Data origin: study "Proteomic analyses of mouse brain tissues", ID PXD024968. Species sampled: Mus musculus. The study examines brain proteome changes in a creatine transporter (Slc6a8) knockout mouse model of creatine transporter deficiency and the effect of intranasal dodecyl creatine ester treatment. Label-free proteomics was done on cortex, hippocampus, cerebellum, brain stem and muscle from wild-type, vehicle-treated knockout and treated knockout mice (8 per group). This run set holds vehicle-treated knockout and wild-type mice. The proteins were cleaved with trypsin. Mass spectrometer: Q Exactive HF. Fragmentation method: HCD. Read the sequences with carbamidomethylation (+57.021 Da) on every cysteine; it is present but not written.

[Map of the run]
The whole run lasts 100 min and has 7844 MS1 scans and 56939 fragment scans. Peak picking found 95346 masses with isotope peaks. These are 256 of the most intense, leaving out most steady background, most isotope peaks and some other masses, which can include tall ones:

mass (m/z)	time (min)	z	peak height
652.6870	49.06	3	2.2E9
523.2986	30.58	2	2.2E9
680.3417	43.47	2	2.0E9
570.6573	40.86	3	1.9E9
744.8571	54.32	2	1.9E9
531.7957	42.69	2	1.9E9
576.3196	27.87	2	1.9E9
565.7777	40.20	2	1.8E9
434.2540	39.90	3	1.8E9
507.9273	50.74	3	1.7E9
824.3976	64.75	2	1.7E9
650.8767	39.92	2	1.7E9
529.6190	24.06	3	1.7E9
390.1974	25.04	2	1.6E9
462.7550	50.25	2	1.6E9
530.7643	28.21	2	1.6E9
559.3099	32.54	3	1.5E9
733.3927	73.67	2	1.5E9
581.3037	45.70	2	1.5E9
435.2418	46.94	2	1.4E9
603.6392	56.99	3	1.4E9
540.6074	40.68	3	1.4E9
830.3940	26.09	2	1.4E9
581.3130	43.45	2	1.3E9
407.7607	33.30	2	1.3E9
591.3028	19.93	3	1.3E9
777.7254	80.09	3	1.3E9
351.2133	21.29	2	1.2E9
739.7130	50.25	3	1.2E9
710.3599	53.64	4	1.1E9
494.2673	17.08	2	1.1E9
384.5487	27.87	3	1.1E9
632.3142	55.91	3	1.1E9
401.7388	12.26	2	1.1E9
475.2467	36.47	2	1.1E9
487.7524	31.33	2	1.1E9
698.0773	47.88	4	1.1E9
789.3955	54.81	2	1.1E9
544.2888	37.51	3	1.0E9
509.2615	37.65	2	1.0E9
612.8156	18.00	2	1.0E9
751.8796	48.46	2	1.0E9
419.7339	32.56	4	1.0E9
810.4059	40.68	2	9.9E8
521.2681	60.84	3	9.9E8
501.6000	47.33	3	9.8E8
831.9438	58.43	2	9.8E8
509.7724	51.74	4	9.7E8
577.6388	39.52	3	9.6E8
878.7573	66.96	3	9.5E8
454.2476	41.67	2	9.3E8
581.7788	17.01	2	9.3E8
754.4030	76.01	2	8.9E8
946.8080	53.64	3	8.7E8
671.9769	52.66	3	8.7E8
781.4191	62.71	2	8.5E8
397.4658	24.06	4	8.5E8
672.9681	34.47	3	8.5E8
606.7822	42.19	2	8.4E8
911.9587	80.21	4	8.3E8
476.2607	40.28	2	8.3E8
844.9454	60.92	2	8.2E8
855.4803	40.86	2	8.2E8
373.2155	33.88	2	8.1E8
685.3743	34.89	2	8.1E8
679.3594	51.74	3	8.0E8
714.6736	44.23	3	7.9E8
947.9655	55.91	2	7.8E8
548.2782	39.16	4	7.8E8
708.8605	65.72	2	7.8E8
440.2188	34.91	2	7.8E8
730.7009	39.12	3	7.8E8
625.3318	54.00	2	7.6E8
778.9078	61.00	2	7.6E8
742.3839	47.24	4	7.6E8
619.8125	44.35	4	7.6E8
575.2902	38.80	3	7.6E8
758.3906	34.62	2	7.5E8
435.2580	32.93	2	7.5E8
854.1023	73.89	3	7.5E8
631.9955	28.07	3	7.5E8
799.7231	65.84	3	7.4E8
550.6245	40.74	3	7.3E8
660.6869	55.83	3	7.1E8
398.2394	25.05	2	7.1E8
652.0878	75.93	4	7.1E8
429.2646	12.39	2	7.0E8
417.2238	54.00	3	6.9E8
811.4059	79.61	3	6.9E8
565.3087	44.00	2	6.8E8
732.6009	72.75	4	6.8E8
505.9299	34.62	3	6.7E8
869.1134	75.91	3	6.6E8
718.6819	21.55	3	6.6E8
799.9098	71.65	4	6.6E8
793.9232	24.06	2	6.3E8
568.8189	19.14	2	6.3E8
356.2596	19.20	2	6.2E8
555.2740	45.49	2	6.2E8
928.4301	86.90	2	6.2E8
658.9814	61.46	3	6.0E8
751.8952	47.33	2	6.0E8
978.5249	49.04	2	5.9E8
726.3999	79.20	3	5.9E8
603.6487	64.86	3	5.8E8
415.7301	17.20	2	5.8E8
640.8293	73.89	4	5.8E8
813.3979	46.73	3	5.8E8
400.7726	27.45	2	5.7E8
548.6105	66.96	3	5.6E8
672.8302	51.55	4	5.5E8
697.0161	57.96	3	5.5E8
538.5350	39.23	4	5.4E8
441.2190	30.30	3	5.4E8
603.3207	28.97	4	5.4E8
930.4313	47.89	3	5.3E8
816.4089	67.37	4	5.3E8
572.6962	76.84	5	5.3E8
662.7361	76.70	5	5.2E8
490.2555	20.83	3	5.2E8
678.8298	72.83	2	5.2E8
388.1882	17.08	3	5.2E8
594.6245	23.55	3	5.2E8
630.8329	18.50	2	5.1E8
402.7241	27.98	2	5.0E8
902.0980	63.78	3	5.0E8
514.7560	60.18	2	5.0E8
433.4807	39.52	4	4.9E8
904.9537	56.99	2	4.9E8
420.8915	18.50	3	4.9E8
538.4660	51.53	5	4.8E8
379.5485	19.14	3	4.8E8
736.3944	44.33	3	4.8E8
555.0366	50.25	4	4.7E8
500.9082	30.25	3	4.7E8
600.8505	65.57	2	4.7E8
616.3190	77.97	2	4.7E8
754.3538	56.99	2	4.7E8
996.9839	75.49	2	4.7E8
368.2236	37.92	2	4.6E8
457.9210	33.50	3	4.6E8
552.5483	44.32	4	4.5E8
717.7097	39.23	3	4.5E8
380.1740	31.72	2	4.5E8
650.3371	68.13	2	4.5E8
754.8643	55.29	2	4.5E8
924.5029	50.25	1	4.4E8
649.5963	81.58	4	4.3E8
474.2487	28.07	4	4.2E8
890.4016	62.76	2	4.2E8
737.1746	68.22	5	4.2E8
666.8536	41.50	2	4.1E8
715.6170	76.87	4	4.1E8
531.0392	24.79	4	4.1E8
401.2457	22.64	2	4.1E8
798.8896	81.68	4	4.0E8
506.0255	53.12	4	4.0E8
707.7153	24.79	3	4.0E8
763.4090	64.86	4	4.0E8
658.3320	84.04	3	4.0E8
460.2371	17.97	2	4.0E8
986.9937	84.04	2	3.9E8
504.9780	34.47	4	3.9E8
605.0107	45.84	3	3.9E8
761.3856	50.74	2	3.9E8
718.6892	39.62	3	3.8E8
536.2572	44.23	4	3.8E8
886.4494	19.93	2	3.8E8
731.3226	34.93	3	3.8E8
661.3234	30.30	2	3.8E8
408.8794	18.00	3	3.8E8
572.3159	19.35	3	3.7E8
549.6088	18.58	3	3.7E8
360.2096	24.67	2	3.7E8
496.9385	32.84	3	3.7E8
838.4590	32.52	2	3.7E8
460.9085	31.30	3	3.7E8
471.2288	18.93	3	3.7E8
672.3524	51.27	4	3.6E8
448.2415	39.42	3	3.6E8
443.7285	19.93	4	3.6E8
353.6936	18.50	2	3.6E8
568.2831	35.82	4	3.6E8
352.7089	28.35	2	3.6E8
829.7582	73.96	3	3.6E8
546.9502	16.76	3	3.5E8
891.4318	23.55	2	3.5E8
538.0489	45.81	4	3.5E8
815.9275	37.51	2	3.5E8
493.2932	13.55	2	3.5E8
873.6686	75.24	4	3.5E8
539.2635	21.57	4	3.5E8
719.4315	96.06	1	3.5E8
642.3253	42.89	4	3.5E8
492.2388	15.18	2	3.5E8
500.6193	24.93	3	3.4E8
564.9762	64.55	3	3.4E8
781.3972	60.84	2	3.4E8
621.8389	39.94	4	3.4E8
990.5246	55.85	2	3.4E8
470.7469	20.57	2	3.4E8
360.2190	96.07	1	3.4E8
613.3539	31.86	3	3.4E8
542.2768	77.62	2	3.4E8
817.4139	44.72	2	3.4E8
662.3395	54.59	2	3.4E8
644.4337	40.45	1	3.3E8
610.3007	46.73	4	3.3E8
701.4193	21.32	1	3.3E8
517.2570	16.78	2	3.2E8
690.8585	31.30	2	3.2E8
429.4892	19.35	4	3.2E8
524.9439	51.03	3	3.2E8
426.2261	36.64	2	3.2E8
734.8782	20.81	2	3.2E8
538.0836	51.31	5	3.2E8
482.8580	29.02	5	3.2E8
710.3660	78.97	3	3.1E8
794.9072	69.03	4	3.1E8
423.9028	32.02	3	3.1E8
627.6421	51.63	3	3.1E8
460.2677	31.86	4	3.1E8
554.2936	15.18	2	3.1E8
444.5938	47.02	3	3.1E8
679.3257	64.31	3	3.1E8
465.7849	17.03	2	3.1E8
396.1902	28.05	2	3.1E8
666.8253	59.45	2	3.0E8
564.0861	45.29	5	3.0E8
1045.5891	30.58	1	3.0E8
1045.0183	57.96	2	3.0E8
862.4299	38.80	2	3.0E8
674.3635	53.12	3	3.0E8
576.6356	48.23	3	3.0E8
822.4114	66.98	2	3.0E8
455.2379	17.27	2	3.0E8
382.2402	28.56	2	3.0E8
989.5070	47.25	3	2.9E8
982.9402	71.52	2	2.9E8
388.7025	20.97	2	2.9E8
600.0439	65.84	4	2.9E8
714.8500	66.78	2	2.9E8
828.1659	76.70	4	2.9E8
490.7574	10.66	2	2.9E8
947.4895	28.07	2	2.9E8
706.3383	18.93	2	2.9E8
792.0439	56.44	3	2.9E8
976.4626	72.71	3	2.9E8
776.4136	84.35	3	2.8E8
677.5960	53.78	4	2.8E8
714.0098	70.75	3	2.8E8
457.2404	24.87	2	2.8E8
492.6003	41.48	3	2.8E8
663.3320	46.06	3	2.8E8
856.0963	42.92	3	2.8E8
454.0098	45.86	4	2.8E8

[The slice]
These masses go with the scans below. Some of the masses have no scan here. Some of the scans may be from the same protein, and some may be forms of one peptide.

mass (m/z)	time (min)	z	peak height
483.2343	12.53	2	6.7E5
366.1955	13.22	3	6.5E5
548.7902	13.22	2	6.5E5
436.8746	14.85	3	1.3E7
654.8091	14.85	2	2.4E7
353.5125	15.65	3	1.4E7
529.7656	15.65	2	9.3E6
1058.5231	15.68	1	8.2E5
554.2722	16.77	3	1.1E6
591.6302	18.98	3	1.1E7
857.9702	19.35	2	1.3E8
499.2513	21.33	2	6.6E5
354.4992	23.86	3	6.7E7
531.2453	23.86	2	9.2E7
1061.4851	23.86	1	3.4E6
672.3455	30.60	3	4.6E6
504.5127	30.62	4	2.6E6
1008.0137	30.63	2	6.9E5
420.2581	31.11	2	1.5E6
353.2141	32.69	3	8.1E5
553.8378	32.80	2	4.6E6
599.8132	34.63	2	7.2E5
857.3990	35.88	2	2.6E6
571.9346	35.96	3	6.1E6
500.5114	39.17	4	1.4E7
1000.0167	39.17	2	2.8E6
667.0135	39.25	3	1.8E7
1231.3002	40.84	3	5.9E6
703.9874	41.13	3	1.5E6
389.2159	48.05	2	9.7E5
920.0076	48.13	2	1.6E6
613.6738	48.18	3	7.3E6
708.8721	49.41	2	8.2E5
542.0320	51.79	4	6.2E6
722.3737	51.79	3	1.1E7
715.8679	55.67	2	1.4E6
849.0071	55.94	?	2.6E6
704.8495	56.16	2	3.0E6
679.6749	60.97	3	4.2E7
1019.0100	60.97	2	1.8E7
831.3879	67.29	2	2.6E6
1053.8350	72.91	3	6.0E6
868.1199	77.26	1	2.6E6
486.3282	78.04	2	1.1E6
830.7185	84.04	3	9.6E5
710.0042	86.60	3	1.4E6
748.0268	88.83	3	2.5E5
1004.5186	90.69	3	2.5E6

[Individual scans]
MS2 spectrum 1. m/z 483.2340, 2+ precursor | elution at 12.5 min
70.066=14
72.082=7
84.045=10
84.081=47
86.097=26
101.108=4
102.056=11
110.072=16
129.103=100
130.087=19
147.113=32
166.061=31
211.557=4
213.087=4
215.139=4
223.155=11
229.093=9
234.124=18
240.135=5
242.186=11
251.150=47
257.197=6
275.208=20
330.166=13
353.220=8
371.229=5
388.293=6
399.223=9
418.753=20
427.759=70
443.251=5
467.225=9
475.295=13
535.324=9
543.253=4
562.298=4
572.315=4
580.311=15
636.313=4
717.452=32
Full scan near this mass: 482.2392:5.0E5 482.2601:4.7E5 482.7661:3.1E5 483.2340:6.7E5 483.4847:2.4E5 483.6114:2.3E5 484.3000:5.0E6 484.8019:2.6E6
Best candidate: ETVISCEK (85%)
From: SSX member B14 (Ssxb14, A2AHC7)
Explained peaks:
Imm-V 72.082
Imm-E-H2O 84.045
Imm-K-NH3 84.081
Imm-L/I 86.097
Imm-K 101.108
a1 102.056
y1-H2O 129.103
y1-NH3 130.087
y1 147.113
b2-H2O 213.087
b3 330.166
b4 443.251
y5 636.313

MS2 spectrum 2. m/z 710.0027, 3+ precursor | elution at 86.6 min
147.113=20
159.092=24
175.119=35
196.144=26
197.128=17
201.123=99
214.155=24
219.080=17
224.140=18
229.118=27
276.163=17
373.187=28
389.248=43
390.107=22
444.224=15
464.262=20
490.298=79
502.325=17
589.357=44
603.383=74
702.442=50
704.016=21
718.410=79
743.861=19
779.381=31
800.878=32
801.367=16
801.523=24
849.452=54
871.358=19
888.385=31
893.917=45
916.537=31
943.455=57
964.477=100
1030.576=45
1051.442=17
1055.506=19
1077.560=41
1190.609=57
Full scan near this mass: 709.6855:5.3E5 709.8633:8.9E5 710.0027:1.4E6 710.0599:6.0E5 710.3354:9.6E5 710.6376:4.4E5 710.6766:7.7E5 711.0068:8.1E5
Best candidate: GDGTNPFQAYLDMDLTLTR (99%)
From: Reticulon-2 (Rtn2, O70622)
Explained peaks:
y1 175.119
internal LD-CO 201.123
internal LD 229.118
y2 276.163
internal PFQ 373.187
y3 389.248
internal PFQA 444.224
y4 490.298
y5 603.383
y6 718.410
y7 849.452
b9-NH3 871.358
b9 888.385
y8 964.477
b10 1051.442
y9 1077.560

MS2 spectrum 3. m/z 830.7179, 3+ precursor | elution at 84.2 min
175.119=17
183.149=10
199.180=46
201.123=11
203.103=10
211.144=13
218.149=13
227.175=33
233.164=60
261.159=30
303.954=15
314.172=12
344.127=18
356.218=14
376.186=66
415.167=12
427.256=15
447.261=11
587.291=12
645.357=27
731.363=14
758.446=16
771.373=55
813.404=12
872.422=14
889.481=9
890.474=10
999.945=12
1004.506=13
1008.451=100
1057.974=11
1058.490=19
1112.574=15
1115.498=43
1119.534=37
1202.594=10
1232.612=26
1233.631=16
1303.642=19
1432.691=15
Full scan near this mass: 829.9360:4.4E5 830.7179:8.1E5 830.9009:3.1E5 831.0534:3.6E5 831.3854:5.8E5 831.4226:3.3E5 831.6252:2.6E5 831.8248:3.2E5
Best candidate: FIDVPTLCEMLNYTPSPSNNR + a sodium ion in place of a proton (+21.982 Da) (site open) (40%)
From: Mannose-6-phosphate isomerase (Mpi, Q924M7), if the peptide is right
Explained peaks:
y1 175.119
a2 233.164
b2 261.159
b3 376.186
y5 587.291
y7 771.373
y8 872.422
y17-NH3^2+ 999.945
y17^2+ 1008.451
y18^2+ 1057.974
y19^2+ 1115.498

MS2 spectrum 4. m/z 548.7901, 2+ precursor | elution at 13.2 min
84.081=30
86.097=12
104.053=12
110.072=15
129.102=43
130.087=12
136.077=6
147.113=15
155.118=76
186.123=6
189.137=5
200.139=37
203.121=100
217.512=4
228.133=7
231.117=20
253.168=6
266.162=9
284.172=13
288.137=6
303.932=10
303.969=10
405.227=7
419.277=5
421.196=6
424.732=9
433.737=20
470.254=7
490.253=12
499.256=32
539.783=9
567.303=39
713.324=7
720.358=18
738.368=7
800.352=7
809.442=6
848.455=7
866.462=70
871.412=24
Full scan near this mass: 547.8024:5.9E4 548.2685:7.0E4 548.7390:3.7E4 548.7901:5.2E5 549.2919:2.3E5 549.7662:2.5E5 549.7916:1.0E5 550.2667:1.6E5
Best candidate: VMGGGKPWHK (99%)
From: Cysteine and glycine-rich protein 3 (Csrp3, P50462)
Explained peaks:
Imm-K-NH3 84.081
Imm-M 104.053
Imm-H 110.072
y1-H2O 129.102
y1-NH3 130.087
y1 147.113
internal GK 186.123
a2 203.121
b2 231.117
y2-H2O 266.162
y2 284.172
b3 288.137
y7^2+ 405.227
internal PWH 421.196
y8^2+ 433.737
y3 470.254
y9^2+ 499.256
parent-H2O^2+ 539.783
y4 567.303
y7 809.442
y8 866.462

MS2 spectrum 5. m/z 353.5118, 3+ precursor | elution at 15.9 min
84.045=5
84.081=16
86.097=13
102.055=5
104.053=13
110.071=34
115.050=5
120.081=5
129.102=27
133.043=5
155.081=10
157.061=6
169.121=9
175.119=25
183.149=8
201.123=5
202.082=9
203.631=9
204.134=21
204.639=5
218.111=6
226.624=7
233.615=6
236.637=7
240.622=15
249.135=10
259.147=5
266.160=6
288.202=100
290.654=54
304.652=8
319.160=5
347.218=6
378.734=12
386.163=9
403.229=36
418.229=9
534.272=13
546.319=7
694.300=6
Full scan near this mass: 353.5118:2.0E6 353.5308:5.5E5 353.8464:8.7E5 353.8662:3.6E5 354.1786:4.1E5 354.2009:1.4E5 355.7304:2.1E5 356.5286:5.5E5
Best candidate: HKVCMDLR (99%)
From: Troponin I, fast skeletal muscle (Tnni2, P13412)
Explained peaks:
Imm-K-NH3 84.081
Imm-L/I 86.097
Imm-M 104.053
Imm-H 110.071
Imm-C(cam) 133.043
y1 175.119
b2-NH3 249.135
b2 266.160
y2 288.202
b3-H2O 347.218
b6^2+ 386.163
y3 403.229
y4 534.272
y5 694.300

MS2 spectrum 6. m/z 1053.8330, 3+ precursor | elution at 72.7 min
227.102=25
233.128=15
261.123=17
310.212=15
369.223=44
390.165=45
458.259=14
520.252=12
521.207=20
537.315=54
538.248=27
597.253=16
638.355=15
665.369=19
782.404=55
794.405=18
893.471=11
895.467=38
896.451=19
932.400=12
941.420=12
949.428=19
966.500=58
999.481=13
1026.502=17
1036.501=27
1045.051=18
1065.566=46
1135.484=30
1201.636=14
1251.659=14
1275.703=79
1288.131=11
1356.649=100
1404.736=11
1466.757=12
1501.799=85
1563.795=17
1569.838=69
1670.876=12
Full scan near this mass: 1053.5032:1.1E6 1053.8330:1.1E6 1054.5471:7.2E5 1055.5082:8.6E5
Best candidate: none found
Part of the spectrum fits: VSAENEYGVGEPYEMPEPIVATEQPAPPR/3 at m/z 1052.83, with y3 369.223, y5 537.315, y6 665.369, y8 895.467, b9 949.428, y9 966.500, y10 1065.566, b11 1135.484, y12 1275.703, y14 1501.799

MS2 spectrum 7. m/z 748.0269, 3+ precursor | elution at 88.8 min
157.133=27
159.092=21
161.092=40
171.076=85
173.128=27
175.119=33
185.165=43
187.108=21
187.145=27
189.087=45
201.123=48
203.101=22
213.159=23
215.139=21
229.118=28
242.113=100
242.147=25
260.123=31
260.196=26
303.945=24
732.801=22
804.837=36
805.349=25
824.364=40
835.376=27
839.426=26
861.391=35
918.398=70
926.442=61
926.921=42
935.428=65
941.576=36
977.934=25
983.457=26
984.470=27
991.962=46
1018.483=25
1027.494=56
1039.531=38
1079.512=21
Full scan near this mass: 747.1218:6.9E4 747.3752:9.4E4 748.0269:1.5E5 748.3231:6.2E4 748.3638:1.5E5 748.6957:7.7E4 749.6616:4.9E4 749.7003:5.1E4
Best candidate: STAISLFYELSENDLNFIK, carrying a potassium ion in place of a proton (+37.956 Da) at an undetermined site (40%)
From: Elongation factor 2 (Eef2, P58252), if the peptide is right
Explained peaks:
a2 161.092
b2-H2O 171.076
internal IS-CO 173.128
b2 189.087
internal IS 201.123
internal DL 229.118
b3-H2O 242.113
b3 260.123
y2 260.196
y13^2+ 835.376
y15-NH3^2+ 926.921
y15^2+ 935.428
y16-NH3^2+ 983.457
y17-H2O^2+ 1018.483
y17^2+ 1027.494

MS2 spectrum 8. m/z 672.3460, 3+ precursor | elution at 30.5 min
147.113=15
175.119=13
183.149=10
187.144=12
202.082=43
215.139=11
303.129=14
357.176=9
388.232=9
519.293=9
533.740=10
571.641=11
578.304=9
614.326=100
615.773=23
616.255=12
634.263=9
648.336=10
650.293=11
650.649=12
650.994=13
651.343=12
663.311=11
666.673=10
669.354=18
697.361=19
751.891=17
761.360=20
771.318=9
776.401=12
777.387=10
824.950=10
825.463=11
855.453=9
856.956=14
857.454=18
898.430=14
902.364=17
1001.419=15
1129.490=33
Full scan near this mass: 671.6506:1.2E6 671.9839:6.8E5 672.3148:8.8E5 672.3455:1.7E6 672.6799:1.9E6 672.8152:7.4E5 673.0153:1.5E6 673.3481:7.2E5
Best candidate: SNTPIKVDGKDVM(+15.99)PEVNR (99%)
From: Glucose-6-phosphate isomerase (Gpi, P06745)
Explained peaks:
y1 175.119
b2 202.082
b3 303.129
y3 388.232
y15^3+ 571.641
b11^2+ 578.304
y5 614.326
parent-NH3^3+ 666.673
y6-CH4SO 697.361
y13^2+ 751.891
y6 761.360
y15-CH4SO^2+ 824.950
b8 855.453
y15^2+ 856.956
y15^2+ 13C 857.454

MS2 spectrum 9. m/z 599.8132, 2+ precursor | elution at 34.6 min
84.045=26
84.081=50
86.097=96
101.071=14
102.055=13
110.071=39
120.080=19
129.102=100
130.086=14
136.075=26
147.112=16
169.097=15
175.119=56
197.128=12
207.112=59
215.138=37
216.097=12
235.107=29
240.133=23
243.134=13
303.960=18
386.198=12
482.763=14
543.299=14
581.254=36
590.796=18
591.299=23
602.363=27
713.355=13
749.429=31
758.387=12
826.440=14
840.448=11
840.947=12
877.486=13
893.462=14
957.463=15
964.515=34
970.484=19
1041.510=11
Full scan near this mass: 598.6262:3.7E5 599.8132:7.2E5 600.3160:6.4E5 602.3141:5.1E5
Best candidate: SFSQFGKLER (99%)
From: Heterogeneous nuclear ribonucleoprotein Q (Syncrip, Q7TMK9)
Explained peaks:
Imm-E-H2O 84.045
Imm-K-NH3 84.081
Imm-L/I 86.097
Imm-Q 101.071
Imm-E 102.055
Imm-F 120.080
y1 175.119
a2 207.112
b2 235.107
y8^2+ 482.763
parent-NH3^2+ 591.299
y5 602.363
y6 749.429
y7 877.486
y8 964.515

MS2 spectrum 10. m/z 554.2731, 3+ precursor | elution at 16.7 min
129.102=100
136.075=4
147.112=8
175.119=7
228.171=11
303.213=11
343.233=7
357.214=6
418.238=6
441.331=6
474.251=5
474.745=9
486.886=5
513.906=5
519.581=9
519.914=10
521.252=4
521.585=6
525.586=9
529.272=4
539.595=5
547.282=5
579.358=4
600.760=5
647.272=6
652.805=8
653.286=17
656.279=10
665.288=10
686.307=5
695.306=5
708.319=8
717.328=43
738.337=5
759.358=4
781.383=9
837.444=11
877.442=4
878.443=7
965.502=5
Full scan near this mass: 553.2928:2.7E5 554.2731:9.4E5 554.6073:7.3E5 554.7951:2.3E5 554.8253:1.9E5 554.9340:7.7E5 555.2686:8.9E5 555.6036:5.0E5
Best candidate: VKELVYQTEEDRK with an aluminium ion in place of three protons (+23.958 Da); the site is not settled (90%)
From: Myosin-7B (Myh7b, A2AQP0)
Explained peaks:
y1-H2O 129.102
Imm-Y 136.075
y1 147.112
b2 228.171
y2 303.213
b3 357.214
y3 418.238
y12^3+ 521.252
y12^3+ 13C 521.585
y4-H2O 529.272
y4 547.282
y10^2+ 652.805
y11-H2O^2+ 708.319
y11^2+ 717.328
y12^2+ 781.383

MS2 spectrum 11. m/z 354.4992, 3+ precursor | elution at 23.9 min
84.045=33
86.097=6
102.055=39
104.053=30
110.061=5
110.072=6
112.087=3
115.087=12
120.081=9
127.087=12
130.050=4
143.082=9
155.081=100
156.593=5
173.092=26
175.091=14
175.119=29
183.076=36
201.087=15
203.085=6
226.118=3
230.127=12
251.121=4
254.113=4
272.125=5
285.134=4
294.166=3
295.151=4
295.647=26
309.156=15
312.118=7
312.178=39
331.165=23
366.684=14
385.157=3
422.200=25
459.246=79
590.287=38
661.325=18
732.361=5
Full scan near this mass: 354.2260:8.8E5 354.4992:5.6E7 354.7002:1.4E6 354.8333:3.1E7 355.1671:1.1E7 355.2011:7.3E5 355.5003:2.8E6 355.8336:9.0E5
Best candidate: EAEAAMFHR (99%)
From: a variant or close relative of Pyruvate kinase PKM (Pkm, P52480)
Explained peaks:
Imm-E-H2O 84.045
a1 102.055
Imm-M 104.053
Imm-H 110.072
Imm-R-NH3 112.087
internal AA-CO 115.087
Imm-F 120.081
internal AA 143.082
y2^2+ 156.593
a2 173.092
internal AM-CO 175.091
y1 175.119
b2-H2O 183.076
b2 201.087
internal AM 203.085
y3^2+ 230.127
internal AEA-H2O 254.113
internal AEA 272.125
internal FH 285.134
y2-H2O 294.166
y2-NH3 295.151
y4^2+ 295.647
b3-H2O 312.118
y2 312.178
y5^2+ 331.165
y6^2+ 366.684
y7-H2O^2+ 422.200
y3 459.246
y4 590.287
y5 661.325
y6 732.361

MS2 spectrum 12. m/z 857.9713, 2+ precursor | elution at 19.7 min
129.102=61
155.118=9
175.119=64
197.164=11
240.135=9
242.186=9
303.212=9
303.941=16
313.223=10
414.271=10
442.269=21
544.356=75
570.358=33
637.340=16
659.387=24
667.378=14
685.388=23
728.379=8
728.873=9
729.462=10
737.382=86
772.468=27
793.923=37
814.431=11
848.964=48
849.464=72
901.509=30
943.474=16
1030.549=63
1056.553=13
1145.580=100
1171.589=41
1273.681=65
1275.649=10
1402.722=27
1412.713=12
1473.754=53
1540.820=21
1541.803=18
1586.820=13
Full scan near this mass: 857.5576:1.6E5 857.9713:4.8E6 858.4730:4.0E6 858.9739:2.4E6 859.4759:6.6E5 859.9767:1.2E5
Best candidate: HHTVLPYHWQIKR (35%)
From: Protein mono-ADP-ribosyltransferase TIPARP (Tiparp, Q8C1B2), if the peptide is right
Explained peaks:
y1 175.119
y2 303.212
y4 544.356
b6-H2O 667.378
b6 685.388
parent-H2O^2+ 848.964
parent-NH3^2+ 849.464
y7 1030.549
b9 1171.589
b11 1412.713
b12 1540.820

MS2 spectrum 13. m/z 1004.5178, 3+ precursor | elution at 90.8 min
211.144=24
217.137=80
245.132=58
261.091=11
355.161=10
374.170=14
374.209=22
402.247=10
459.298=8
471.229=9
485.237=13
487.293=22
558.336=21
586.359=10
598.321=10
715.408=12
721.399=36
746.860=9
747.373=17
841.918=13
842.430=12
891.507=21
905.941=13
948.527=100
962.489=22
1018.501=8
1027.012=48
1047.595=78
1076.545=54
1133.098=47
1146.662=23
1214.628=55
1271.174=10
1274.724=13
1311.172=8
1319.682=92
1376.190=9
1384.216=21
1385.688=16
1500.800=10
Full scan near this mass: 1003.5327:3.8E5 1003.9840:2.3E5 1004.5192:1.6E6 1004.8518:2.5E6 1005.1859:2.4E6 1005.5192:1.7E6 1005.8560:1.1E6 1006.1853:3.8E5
Best candidate: not identified

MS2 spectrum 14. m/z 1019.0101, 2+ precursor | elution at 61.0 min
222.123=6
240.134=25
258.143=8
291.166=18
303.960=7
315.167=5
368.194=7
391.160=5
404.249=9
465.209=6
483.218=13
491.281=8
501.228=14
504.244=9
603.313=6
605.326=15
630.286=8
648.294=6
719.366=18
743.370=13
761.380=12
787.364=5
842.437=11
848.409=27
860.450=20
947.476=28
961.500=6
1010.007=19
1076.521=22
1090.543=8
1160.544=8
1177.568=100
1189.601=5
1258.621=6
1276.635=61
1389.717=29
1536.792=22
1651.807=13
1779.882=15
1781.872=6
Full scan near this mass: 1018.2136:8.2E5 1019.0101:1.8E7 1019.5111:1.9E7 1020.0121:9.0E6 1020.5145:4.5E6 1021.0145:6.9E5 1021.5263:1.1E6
Best candidate: EKGADFLVTEVENGGSLGSK (99%)
From: Pyruvate kinase PKM (Pkm, P52480)
Explained peaks:
b2-H2O 240.134
b2 258.143
y3 291.166
b3 315.167
b4-H2O 368.194
internal GADF 391.160
y4 404.249
b5-H2O 483.218
y5 491.281
b5 501.228
y7 605.326
b6-H2O 630.286
b6 648.294
y8 719.366
b7-H2O 743.370
b7 761.380
b8-H2O 842.437
y9 848.409
b8 860.450
y10 947.476
b9 961.500
parent-H2O^2+ 1010.007
y11 1076.521
b10 1090.543
y12-NH3 1160.544
y12 1177.568
b11 1189.601
y13-H2O 1258.621
y13 1276.635
y14 1389.717
y15 1536.792
y16 1651.807
y18 1779.882

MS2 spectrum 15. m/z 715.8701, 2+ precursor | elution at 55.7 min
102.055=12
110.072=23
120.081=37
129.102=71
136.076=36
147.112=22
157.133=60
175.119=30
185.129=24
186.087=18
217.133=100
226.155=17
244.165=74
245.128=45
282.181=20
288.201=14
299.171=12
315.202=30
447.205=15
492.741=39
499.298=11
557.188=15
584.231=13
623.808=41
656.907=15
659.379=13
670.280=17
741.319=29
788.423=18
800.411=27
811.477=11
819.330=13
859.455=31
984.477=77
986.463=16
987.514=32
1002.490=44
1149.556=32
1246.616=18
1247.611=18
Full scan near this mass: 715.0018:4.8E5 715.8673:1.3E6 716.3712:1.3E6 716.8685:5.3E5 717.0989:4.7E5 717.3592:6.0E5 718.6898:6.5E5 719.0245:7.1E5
Best candidate: QLRGCGRDEALR (60%)
From: Neural retina-specific leucine zipper protein (Nrl, P54846), if the peptide is right
Explained peaks:
Imm-E 102.055
y1 175.119
y2 288.201

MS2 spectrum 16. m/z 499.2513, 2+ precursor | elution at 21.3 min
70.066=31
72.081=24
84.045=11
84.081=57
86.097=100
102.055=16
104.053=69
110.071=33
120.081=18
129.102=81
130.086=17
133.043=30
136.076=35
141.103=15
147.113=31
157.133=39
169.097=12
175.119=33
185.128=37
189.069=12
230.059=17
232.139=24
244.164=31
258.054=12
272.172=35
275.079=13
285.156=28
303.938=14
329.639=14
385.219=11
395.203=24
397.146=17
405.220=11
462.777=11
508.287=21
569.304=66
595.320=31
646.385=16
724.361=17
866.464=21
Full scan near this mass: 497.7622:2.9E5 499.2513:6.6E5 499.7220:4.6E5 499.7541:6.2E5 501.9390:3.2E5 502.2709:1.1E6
Best candidate: LAEDPAEPR (75%) or MGYEELKK (10%)
From: ATP-sensitive inward rectifier potassium channel 11 (Kcnj11, Q61743), if the peptide is right
Explained peaks for the leading candidate:
Imm-P 70.066
Imm-E-H2O 84.045
Imm-L/I 86.097
Imm-E 102.055
a2 157.133
y1 175.119
b2 185.128
y2 272.172
y5^2+ 285.156
y5 569.304

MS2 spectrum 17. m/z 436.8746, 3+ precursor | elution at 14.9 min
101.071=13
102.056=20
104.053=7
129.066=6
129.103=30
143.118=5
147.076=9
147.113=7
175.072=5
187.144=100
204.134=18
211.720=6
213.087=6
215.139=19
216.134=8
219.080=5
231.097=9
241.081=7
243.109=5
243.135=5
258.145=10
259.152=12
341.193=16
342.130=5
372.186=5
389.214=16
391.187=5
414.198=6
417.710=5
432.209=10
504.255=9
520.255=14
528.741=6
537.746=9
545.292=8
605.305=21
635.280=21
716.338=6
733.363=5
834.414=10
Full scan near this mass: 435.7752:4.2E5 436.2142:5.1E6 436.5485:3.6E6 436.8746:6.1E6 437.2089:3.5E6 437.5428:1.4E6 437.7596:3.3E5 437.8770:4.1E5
Best candidate: SSKELEDMNQK (99%)
From: Troponin I, fast skeletal muscle (Tnni2, P13412)
Explained peaks:
Imm-Q 101.071
Imm-E 102.056
Imm-M 104.053
y1-H2O 129.103
a2 147.076
y1 147.113
b2 175.072
y2-NH3 258.145
y3-NH3 372.186
y3 389.214
b4-H2O 414.198
b4 432.209
y4 520.255
b5 545.292
y5 635.280

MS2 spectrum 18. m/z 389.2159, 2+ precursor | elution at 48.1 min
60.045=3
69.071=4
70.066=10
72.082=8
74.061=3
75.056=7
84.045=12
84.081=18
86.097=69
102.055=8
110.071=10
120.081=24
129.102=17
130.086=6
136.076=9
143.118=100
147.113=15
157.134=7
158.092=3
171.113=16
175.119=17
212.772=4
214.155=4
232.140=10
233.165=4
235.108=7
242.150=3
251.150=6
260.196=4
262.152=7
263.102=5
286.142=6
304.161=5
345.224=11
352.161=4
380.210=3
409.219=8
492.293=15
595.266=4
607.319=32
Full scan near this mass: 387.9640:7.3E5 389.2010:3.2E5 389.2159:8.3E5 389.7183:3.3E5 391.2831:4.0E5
Best candidate: GIDFIGR (99%)
From: Pyruvate dehydrogenase phosphatase regulatory subunit, mitochondrial (Pdpr, Q7TSQ8)
Explained peaks:
Imm-L/I 86.097
Imm-F 120.081
a2 143.118
y1-NH3 158.092
b2 171.113
y1 175.119
y2 232.140
internal DF-CO 235.108
internal DF 263.102
b3 286.142
y5^2+ 304.161
y3 345.224
parent-H2O^2+ 380.210
y4 492.293
y5 607.319

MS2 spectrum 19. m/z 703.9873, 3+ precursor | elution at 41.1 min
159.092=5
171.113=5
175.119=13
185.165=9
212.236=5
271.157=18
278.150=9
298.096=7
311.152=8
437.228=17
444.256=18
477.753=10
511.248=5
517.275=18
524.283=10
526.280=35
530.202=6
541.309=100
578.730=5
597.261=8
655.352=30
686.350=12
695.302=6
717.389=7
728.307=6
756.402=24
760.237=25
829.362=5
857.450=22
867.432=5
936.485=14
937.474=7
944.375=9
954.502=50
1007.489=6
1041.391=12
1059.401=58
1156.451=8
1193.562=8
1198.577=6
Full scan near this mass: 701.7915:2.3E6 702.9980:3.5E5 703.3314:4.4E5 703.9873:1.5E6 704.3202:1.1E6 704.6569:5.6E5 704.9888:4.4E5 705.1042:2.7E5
Best candidate: WLHCMTDDPPTTNPPTAR (99%)
From: NADH dehydrogenase [ubiquinone] 1 alpha subcomplex subunit 12 (Ndufa12, Q7TMF3)
Explained peaks:
Imm-W 159.092
y1 175.119
y5^2+ 271.157
internal HC 298.096
b3 437.228
y4 444.256
y9^2+ 477.753
internal PPTTN 511.248
y10-H2O^2+ 517.275
y5-NH3 524.283
y10^2+ 526.280
b8^2+ 530.202
y5 541.309
b9^2+ 578.730
b4 597.261
y6 655.352
b5 728.307
y7 756.402
y8 857.450
y9-H2O 936.485
y9-NH3 937.474
b7 944.375
y9 954.502
b8-H2O 1041.391
b8 1059.401
b9 1156.451

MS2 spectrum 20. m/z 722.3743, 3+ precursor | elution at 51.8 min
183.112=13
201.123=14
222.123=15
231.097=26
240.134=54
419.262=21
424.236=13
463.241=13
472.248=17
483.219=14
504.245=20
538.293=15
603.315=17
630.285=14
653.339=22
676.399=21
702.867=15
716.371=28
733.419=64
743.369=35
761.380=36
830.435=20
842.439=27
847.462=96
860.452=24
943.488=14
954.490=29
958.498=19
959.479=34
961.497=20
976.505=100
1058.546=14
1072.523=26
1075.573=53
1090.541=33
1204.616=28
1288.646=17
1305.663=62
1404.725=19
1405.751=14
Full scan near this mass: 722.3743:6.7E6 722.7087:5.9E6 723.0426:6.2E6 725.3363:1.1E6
Compared with scan 14, the neutral mass is about 128.10 Da heavier. Shared peaks include that scan's b7, b8, b9 and b10. Shifted by that mass: scan 14's y3 to 419.262 (y4 here), y7 to 733.419 (y8 here), y8 to 847.462 (y9 here), y9 to 976.505 (y10 here), y10 to 1075.573 (y11 here).
Best candidate: EKGADFLVTEVENGGSLGSKK (99%)
From: Pyruvate kinase PKM (Pkm, P52480)
Explained peaks:
internal VT-H2O 183.112
internal VT 201.123
internal TE 231.097
b2-H2O 240.134
y4 419.262
y9^2+ 424.236
b9-H2O^2+ 472.248
b5-H2O 483.219
y11^2+ 538.293
b6-H2O 630.285
y13^2+ 653.339
y7 676.399
y14^2+ 702.867
parent-H2O^3+ 716.371
y8 733.419
b7-H2O 743.369
b7 761.380
y9-NH3 830.435
b8-H2O 842.439
y9 847.462
b8 860.452
b9-H2O 943.488
y19^2+ 954.490
y10-H2O 958.498
y10-NH3 959.479
b9 961.497
y10 976.505
y11-NH3 1058.546
b10-H2O 1072.523
y11 1075.573
b10 1090.541
y12 1204.616
y13-NH3 1288.646
y13 1305.663
y14 1404.725

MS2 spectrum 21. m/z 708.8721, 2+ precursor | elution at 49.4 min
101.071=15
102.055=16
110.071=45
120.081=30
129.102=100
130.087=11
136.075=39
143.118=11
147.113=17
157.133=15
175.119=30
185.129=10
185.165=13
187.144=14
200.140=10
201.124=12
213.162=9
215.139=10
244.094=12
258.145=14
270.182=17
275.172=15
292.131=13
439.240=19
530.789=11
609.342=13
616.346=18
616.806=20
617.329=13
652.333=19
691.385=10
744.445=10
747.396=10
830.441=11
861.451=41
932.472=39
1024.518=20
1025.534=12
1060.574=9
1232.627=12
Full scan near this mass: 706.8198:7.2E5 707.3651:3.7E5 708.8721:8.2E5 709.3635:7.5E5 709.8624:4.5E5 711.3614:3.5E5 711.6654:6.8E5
Best candidate: LAGDKANSWWLR (99%)
From: Bifunctional purine biosynthesis protein ATIC (Atic, Q9CWJ9)
Explained peaks:
a2 157.133
y1 175.119
b2 185.129
internal AGD 244.094
y8^2+ 530.789
y10^2+ 616.806
y11^2+ 652.333
y5 747.396
y6 861.451
y7 932.472
y8 1060.574
y10 1232.627

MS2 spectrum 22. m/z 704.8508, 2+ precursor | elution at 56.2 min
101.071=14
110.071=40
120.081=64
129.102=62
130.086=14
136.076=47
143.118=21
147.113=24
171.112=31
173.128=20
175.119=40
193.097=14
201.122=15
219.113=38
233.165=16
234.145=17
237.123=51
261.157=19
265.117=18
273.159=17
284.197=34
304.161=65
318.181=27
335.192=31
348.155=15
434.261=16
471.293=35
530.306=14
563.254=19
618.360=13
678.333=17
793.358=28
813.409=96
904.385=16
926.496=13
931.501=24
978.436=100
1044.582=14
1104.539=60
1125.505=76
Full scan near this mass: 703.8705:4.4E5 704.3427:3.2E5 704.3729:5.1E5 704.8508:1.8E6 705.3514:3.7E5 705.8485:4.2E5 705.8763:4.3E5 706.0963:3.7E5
Best candidate: IGIFGQDEDVTSK (99%)
From: Sarcoplasmic/endoplasmic reticulum calcium ATPase 2 (Atp2a2, O55143)
Explained peaks:
Imm-Q 101.071
Imm-F 120.081
y1-H2O 129.102
y1-NH3 130.086
a2 143.118
y1 147.113
b2 171.112
y2 234.145
b3 284.197
internal GIF 318.181
y3 335.192
y4 434.261
y10^2+ 563.254
y6 678.333
y7 793.358
y8-NH3 904.385
y9 978.436
y10 1125.505

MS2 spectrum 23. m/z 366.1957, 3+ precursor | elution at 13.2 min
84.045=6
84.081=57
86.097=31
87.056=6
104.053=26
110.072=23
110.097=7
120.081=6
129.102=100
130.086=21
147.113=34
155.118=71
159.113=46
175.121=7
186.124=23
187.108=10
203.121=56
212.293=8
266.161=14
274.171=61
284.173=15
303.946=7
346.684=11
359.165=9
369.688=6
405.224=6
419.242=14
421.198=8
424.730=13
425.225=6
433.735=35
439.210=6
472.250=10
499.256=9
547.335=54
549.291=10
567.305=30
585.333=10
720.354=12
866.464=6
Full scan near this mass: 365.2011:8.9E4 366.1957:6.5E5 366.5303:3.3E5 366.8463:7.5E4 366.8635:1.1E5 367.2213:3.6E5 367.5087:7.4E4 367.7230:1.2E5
The same neutral mass as scan 4, in a different charge state and at about the same time. Shared peaks include that scan's y1, y2, y4, y7^2+, y8, y8^2+ and y9^2+.
Best candidate: VMGGGKPWHK (99%)
From: Cysteine and glycine-rich protein 3 (Csrp3, P50462)
Explained peaks:
Imm-K-NH3 84.081
Imm-M 104.053
Imm-H 110.072
y1-H2O 129.102
y1-NH3 130.086
y1 147.113
a2 203.121
y2-H2O 266.161
y2 284.173
y7^2+ 405.224
internal PWH 421.198
y8-NH3^2+ 425.225
y8^2+ 433.735
y9^2+ 499.256
y4-H2O 549.291
y4 567.305
y8 866.464

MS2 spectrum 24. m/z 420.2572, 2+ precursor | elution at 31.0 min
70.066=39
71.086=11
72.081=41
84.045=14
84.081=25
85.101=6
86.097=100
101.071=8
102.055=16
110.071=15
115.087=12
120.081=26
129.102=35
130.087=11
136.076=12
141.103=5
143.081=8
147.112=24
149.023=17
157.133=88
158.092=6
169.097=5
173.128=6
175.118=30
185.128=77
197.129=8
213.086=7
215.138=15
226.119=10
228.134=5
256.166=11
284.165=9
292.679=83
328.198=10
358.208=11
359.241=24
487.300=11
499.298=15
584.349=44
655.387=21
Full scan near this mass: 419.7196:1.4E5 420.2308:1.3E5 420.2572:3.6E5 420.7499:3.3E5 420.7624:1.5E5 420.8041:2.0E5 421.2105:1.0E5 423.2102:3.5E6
Best candidate: ALAPQLAR (99%)
From: Sepiapterin reductase (Spr, Q64105)
Explained peaks:
Imm-P 70.066
Imm-Q-NH3 84.045
Imm-L/I 86.097
Imm-Q 101.071
internal AP-CO 141.103
a2 157.133
y1-NH3 158.092
internal AP 169.097
y1 175.118
b2 185.128
internal PQ 226.119
b3 256.166
y5-NH3^2+ 284.165
y5^2+ 292.679
y6^2+ 328.198
y3 359.241
y4 487.300
y5 584.349
y6 655.387

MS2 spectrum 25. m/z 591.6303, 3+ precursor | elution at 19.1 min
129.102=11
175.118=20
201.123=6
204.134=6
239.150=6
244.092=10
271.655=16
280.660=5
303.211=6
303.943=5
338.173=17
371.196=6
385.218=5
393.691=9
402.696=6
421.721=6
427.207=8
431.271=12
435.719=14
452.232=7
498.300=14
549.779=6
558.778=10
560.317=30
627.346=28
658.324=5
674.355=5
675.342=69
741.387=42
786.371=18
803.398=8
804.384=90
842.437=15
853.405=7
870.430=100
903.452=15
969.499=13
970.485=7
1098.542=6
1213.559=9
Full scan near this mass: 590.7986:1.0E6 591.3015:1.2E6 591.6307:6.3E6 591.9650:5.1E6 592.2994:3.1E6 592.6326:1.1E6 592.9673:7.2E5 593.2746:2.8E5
Best candidate: NEKLQWAIDEEELR (70%)
From: PH and SEC7 domain-containing protein 1 (Psd, Q5DTT2), if the peptide is right
Explained peaks:
y1 175.118
b2 244.092
y5^2+ 338.173
b7-NH3^2+ 427.207
b7^2+ 435.719
y7^2+ 452.232
b9^2+ 549.779
y5 675.342
b7-NH3 853.405
b7 870.430
y7 903.452
b9 1098.542

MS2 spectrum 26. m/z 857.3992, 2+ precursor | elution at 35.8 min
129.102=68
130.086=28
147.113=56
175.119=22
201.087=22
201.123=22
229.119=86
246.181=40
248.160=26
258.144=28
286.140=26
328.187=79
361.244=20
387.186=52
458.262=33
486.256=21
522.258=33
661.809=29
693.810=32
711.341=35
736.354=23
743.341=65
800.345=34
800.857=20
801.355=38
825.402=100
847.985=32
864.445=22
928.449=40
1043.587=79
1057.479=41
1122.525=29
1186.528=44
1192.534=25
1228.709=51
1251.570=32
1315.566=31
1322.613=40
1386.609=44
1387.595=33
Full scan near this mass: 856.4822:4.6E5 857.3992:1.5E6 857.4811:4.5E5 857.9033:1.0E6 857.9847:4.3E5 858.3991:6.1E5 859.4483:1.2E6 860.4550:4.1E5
Best candidate: IDVAEEEKYDM(+15.99)EVK (99%)
From: Troponin I, fast skeletal muscle (Tnni2, P13412)
Explained peaks:
y1-H2O 129.102
y1-NH3 130.086
y1 147.113
internal AE 201.087
a2 201.123
b2 229.119
y2 246.181
internal EK 258.144
internal DVA 286.140
b3 328.187
internal EEK 387.186
y4-CH4SO 458.262
y4 522.258
y11-CH4SO^2+ 661.809
y11^2+ 693.810
y12-CH4SO^2+ 711.341
y6-CH4SO 736.354
y12^2+ 743.341
y6 800.345
y13^2+ 800.857
y13^2+ 13C 801.355
parent-CH4SO^2+ 825.402
y7-CH4SO 864.445
y7 928.449
y8 1057.479
y9-CH4SO 1122.525
y9 1186.528
b10 1192.534
y10-CH4SO 1251.570
y10 1315.566
y11-CH4SO 1322.613
y11 1386.609

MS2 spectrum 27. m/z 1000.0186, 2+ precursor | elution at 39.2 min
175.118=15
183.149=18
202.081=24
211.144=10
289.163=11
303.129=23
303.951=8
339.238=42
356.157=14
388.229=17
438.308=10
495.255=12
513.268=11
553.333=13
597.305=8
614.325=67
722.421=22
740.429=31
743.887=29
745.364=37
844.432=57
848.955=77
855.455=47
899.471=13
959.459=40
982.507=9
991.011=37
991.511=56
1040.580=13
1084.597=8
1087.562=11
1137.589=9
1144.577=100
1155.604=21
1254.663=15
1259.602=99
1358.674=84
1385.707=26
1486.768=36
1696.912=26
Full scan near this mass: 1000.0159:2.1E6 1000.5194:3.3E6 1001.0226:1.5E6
Against scan 8, the neutral mass is about 15.99 Da lighter. The peaks in common include that scan's b2, b3, b8, y1, y3 and y5. Shifted by that mass, divided by the ion's charge: scan 8's y6 to 745.364, y13^2+ to 743.887, y15^2+ to 848.955.
Best candidate: SNTPIKVDGKDVMPEVNR (99%)
From: Glucose-6-phosphate isomerase (Gpi, P06745)
Explained peaks:
y1 175.118
internal PI-CO 183.149
b2 202.081
internal PI 211.144
y2 289.163
b3 303.129
internal PIK 339.238
y3 388.229
internal PIKV 438.308
b5-H2O 495.255
b5 513.268
internal PIKVD 553.333
y5-NH3 597.305
y5 614.325
b7-H2O 722.421
b7 740.429
y13^2+ 743.887
y6 745.364
y7 844.432
y15^2+ 848.955
b8 855.455
y16^2+ 899.471
y8 959.459
parent-H2O^2+ 991.011
parent-NH3^2+ 991.511
b10 1040.580
y9 1087.562
b11-H2O 1137.589
y10 1144.577
b11 1155.604
b12 1254.663
y11 1259.602
y12 1358.674
b13 1385.707
y13 1486.768
y15 1696.912

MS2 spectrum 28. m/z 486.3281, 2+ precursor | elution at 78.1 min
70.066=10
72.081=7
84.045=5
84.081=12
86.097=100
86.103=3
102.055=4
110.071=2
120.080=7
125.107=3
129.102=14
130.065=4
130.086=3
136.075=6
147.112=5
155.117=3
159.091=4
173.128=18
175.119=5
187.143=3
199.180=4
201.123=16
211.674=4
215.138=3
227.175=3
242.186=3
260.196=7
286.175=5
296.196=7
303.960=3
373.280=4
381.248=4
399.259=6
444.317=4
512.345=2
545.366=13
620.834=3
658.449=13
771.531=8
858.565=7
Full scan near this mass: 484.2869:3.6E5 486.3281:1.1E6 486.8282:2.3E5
Best candidate: LSLLTAILK (99%)
From: Muscular LMNA-interacting protein (Mlip, Q5FW52)
Explained peaks:
Imm-K-NH3 84.081
Imm-L/I 86.097
y1-H2O 129.102
y1-NH3 130.086
y1 147.112
a2 173.128
internal LT-CO 187.143
internal LL-CO 199.180
b2 201.123
internal LT 215.138
internal LL 227.175
y2-H2O 242.186
y2 260.196
internal LTA 286.175
b3-H2O 296.196
y3 373.280
internal LLTA 399.259
y4 444.317
y5 545.366
y6 658.449
y7 771.531
y8 858.565

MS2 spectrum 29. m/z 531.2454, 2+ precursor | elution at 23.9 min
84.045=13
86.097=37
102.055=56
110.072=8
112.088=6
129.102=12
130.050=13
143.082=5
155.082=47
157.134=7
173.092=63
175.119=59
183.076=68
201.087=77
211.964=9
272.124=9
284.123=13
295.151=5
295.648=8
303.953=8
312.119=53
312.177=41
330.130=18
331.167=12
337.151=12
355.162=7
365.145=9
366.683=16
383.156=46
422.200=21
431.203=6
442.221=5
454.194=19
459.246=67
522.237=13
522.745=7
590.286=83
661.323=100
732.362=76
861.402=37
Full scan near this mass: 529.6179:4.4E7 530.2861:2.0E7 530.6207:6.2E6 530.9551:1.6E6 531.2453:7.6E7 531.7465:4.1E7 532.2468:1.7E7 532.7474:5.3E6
The same neutral mass as scan 11, in a different charge state and at about the same time. Recurring here: scan 11's y2, y3, y4, y4^2+, y5, y5^2+, y6 and y6^2+.
Best candidate: EAEAAMFHR (99%)
From: a variant or close relative of Pyruvate kinase PKM (Pkm, P52480)
Explained peaks:
Imm-E-H2O 84.045
a1 102.055
Imm-H 110.072
Imm-R-NH3 112.088
internal AA 143.082
a2 173.092
y1 175.119
b2-H2O 183.076
b2 201.087
internal AEA 272.124
y2-NH3 295.151
y4^2+ 295.648
b3-H2O 312.119
y2 312.177
b3 330.130
y5^2+ 331.167
y6^2+ 366.683
b4-H2O 383.156
y7-H2O^2+ 422.200
y7^2+ 431.203
y3-NH3 442.221
b5-H2O 454.194
y3 459.246
parent-H2O^2+ 522.237
y4 590.286
y5 661.323
y6 732.362
y7 861.402

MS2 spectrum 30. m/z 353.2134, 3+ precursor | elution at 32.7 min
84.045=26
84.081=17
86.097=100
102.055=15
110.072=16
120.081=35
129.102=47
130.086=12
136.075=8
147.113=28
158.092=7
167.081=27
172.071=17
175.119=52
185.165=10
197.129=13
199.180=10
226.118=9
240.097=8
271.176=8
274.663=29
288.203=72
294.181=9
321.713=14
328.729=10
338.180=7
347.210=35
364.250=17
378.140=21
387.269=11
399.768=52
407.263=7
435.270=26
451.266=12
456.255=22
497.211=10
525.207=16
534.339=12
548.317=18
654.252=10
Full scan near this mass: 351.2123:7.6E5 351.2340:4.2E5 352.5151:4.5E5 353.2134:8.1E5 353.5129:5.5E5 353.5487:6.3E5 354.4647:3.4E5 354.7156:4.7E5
Best candidate: QMAAVLLRR (98%)
From: Importin-5 (Ipo5, Q8BKC5)
Explained peaks:
Imm-Q-NH3 84.045
Imm-L/I 86.097
y1-NH3 158.092
y1 175.119
y5^2+ 328.729
parent-H2O^3+ 347.210
y6^2+ 364.250
y7^2+ 399.768

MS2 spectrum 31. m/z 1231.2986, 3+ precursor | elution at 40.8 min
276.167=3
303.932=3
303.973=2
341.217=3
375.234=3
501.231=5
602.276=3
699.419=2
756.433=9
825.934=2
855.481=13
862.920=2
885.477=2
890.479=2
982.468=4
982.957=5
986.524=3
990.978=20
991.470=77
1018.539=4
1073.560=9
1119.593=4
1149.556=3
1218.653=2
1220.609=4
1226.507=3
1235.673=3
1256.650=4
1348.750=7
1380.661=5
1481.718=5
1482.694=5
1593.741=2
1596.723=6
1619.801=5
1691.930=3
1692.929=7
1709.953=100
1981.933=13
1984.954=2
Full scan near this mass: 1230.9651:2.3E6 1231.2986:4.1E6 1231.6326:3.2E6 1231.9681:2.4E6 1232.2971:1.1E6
Best candidate: none found

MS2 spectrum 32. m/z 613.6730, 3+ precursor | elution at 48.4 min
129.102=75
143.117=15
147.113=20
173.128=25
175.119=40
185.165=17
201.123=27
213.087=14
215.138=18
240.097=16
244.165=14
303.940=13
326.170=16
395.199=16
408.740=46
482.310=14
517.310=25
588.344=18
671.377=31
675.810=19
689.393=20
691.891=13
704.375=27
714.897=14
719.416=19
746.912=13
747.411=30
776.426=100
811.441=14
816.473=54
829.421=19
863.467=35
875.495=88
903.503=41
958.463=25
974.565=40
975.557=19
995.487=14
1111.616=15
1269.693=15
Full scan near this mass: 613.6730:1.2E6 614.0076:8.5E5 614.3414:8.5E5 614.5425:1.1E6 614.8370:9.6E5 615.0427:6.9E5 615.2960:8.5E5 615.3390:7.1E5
Best candidate: LSQQIASHVVSTATQLR (99%)
From: Reticulon-2 (Rtn2, O70622)
Explained peaks:
a2 173.128
y1 175.119
b2 201.123
y4 517.310
y5 588.344
y6-H2O 671.377
y6 689.393
y13^2+ 691.891
y14-H2O^2+ 746.912
y14-NH3^2+ 747.411
y7 776.426
y15-NH3^2+ 811.441
y16^2+ 863.467
y8 875.495
y9 974.565
y10 1111.616
y12 1269.693

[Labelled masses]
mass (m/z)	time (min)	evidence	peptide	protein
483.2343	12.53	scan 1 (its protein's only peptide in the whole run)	ETVISCEK	Ssxb14 (rests on one peptide)
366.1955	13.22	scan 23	VMGGGKPWHK	Csrp3
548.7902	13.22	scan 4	VMGGGKPWHK	Csrp3
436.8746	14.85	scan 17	SSKELEDMNQK	Tnni2
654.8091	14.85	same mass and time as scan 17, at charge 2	SSKELEDMNQK	Tnni2
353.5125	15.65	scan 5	HKVCMDLR	Tnni2
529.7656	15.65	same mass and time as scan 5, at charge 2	HKVCMDLR	Tnni2
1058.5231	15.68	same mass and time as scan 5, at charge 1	HKVCMDLR	Tnni2
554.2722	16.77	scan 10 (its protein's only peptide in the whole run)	VKELVYQTEEDRK, carrying an aluminium ion in place of three protons (+23.958 Da) at an undetermined site	Myh7b (rests on one peptide)
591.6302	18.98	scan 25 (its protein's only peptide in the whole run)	NEKLQWAIDEEELR (uncertain)	Psd, if the peptide is right (rests on one peptide)
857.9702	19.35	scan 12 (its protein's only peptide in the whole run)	HHTVLPYHWQIKR (only a guess)	Tiparp, if the peptide is right (rests on one peptide)
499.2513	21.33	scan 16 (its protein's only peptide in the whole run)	LAEDPAEPR (uncertain)	Kcnj11, if the peptide is right (rests on one peptide)
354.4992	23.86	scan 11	EAEAAMFHR	a variant or close relative of Pkm
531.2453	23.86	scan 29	EAEAAMFHR	a variant or close relative of Pkm
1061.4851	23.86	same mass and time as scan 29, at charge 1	EAEAAMFHR	a variant or close relative of Pkm
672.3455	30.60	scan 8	SNTPIKVDGKDVM(+15.99)PEVNR	Gpi
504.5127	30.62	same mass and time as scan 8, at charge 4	SNTPIKVDGKDVM(+15.99)PEVNR	Gpi
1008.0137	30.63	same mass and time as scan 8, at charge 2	SNTPIKVDGKDVM(+15.99)PEVNR	Gpi
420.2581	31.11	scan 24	ALAPQLAR	Spr
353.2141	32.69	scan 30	QMAAVLLRR	Ipo5
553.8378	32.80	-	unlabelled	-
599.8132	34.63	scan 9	SFSQFGKLER	Syncrip
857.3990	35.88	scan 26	IDVAEEEKYDM(+15.99)EVK	Tnni2
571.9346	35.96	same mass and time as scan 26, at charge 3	IDVAEEEKYDM(+15.99)EVK	Tnni2
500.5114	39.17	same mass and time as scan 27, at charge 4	SNTPIKVDGKDVMPEVNR	Gpi
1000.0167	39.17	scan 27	SNTPIKVDGKDVMPEVNR	Gpi
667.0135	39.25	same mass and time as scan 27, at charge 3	SNTPIKVDGKDVMPEVNR	Gpi
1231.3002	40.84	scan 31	unlabelled	-
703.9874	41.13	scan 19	WLHCMTDDPPTTNPPTAR	Ndufa12
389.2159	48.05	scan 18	GIDFIGR	Pdpr
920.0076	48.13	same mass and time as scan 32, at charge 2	LSQQIASHVVSTATQLR	Rtn2
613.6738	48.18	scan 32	LSQQIASHVVSTATQLR	Rtn2
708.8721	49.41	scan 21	LAGDKANSWWLR	Atic
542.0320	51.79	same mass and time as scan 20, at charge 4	EKGADFLVTEVENGGSLGSKK	Pkm
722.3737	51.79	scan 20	EKGADFLVTEVENGGSLGSKK	Pkm
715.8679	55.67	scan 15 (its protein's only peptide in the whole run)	QLRGCGRDEALR (uncertain)	Nrl, if the peptide is right (rests on one peptide)
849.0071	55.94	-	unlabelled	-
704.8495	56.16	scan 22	IGIFGQDEDVTSK	Atp2a2
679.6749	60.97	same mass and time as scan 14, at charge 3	EKGADFLVTEVENGGSLGSK	Pkm
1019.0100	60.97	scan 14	EKGADFLVTEVENGGSLGSK	Pkm
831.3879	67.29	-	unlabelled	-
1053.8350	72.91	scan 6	unlabelled	-
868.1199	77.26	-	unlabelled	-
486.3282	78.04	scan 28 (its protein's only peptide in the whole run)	LSLLTAILK	Mlip (rests on one peptide)
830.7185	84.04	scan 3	FIDVPTLCEMLNYTPSPSNNR with a sodium ion in place of a proton (+21.982 Da) (unlocalised) (only a guess)	Mpi, if the peptide is right
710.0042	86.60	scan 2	GDGTNPFQAYLDMDLTLTR	Rtn2
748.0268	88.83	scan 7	STAISLFYELSENDLNFIK with a potassium ion in place of a proton (+37.956 Da) (unlocalised) (only a guess)	Eef2, if the peptide is right
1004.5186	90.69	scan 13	unlabelled	-

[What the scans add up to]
- Scans 2 and 32: 2 peptides of Reticulon-2 (Rtn2, O70622). These scans cover residues 334-352 and 358-374 of its 471 residues.
- Scans 5, 17 and 26: 3 peptides of Troponin I, fast skeletal muscle (Tnni2, P13412). These scans cover residues 72-85, 89-99 and 131-138 of its 182 residues.
- Scans 11, 14, 20 and 29: 3 peptides of Pyruvate kinase PKM (Pkm, P52480) or of its close relatives.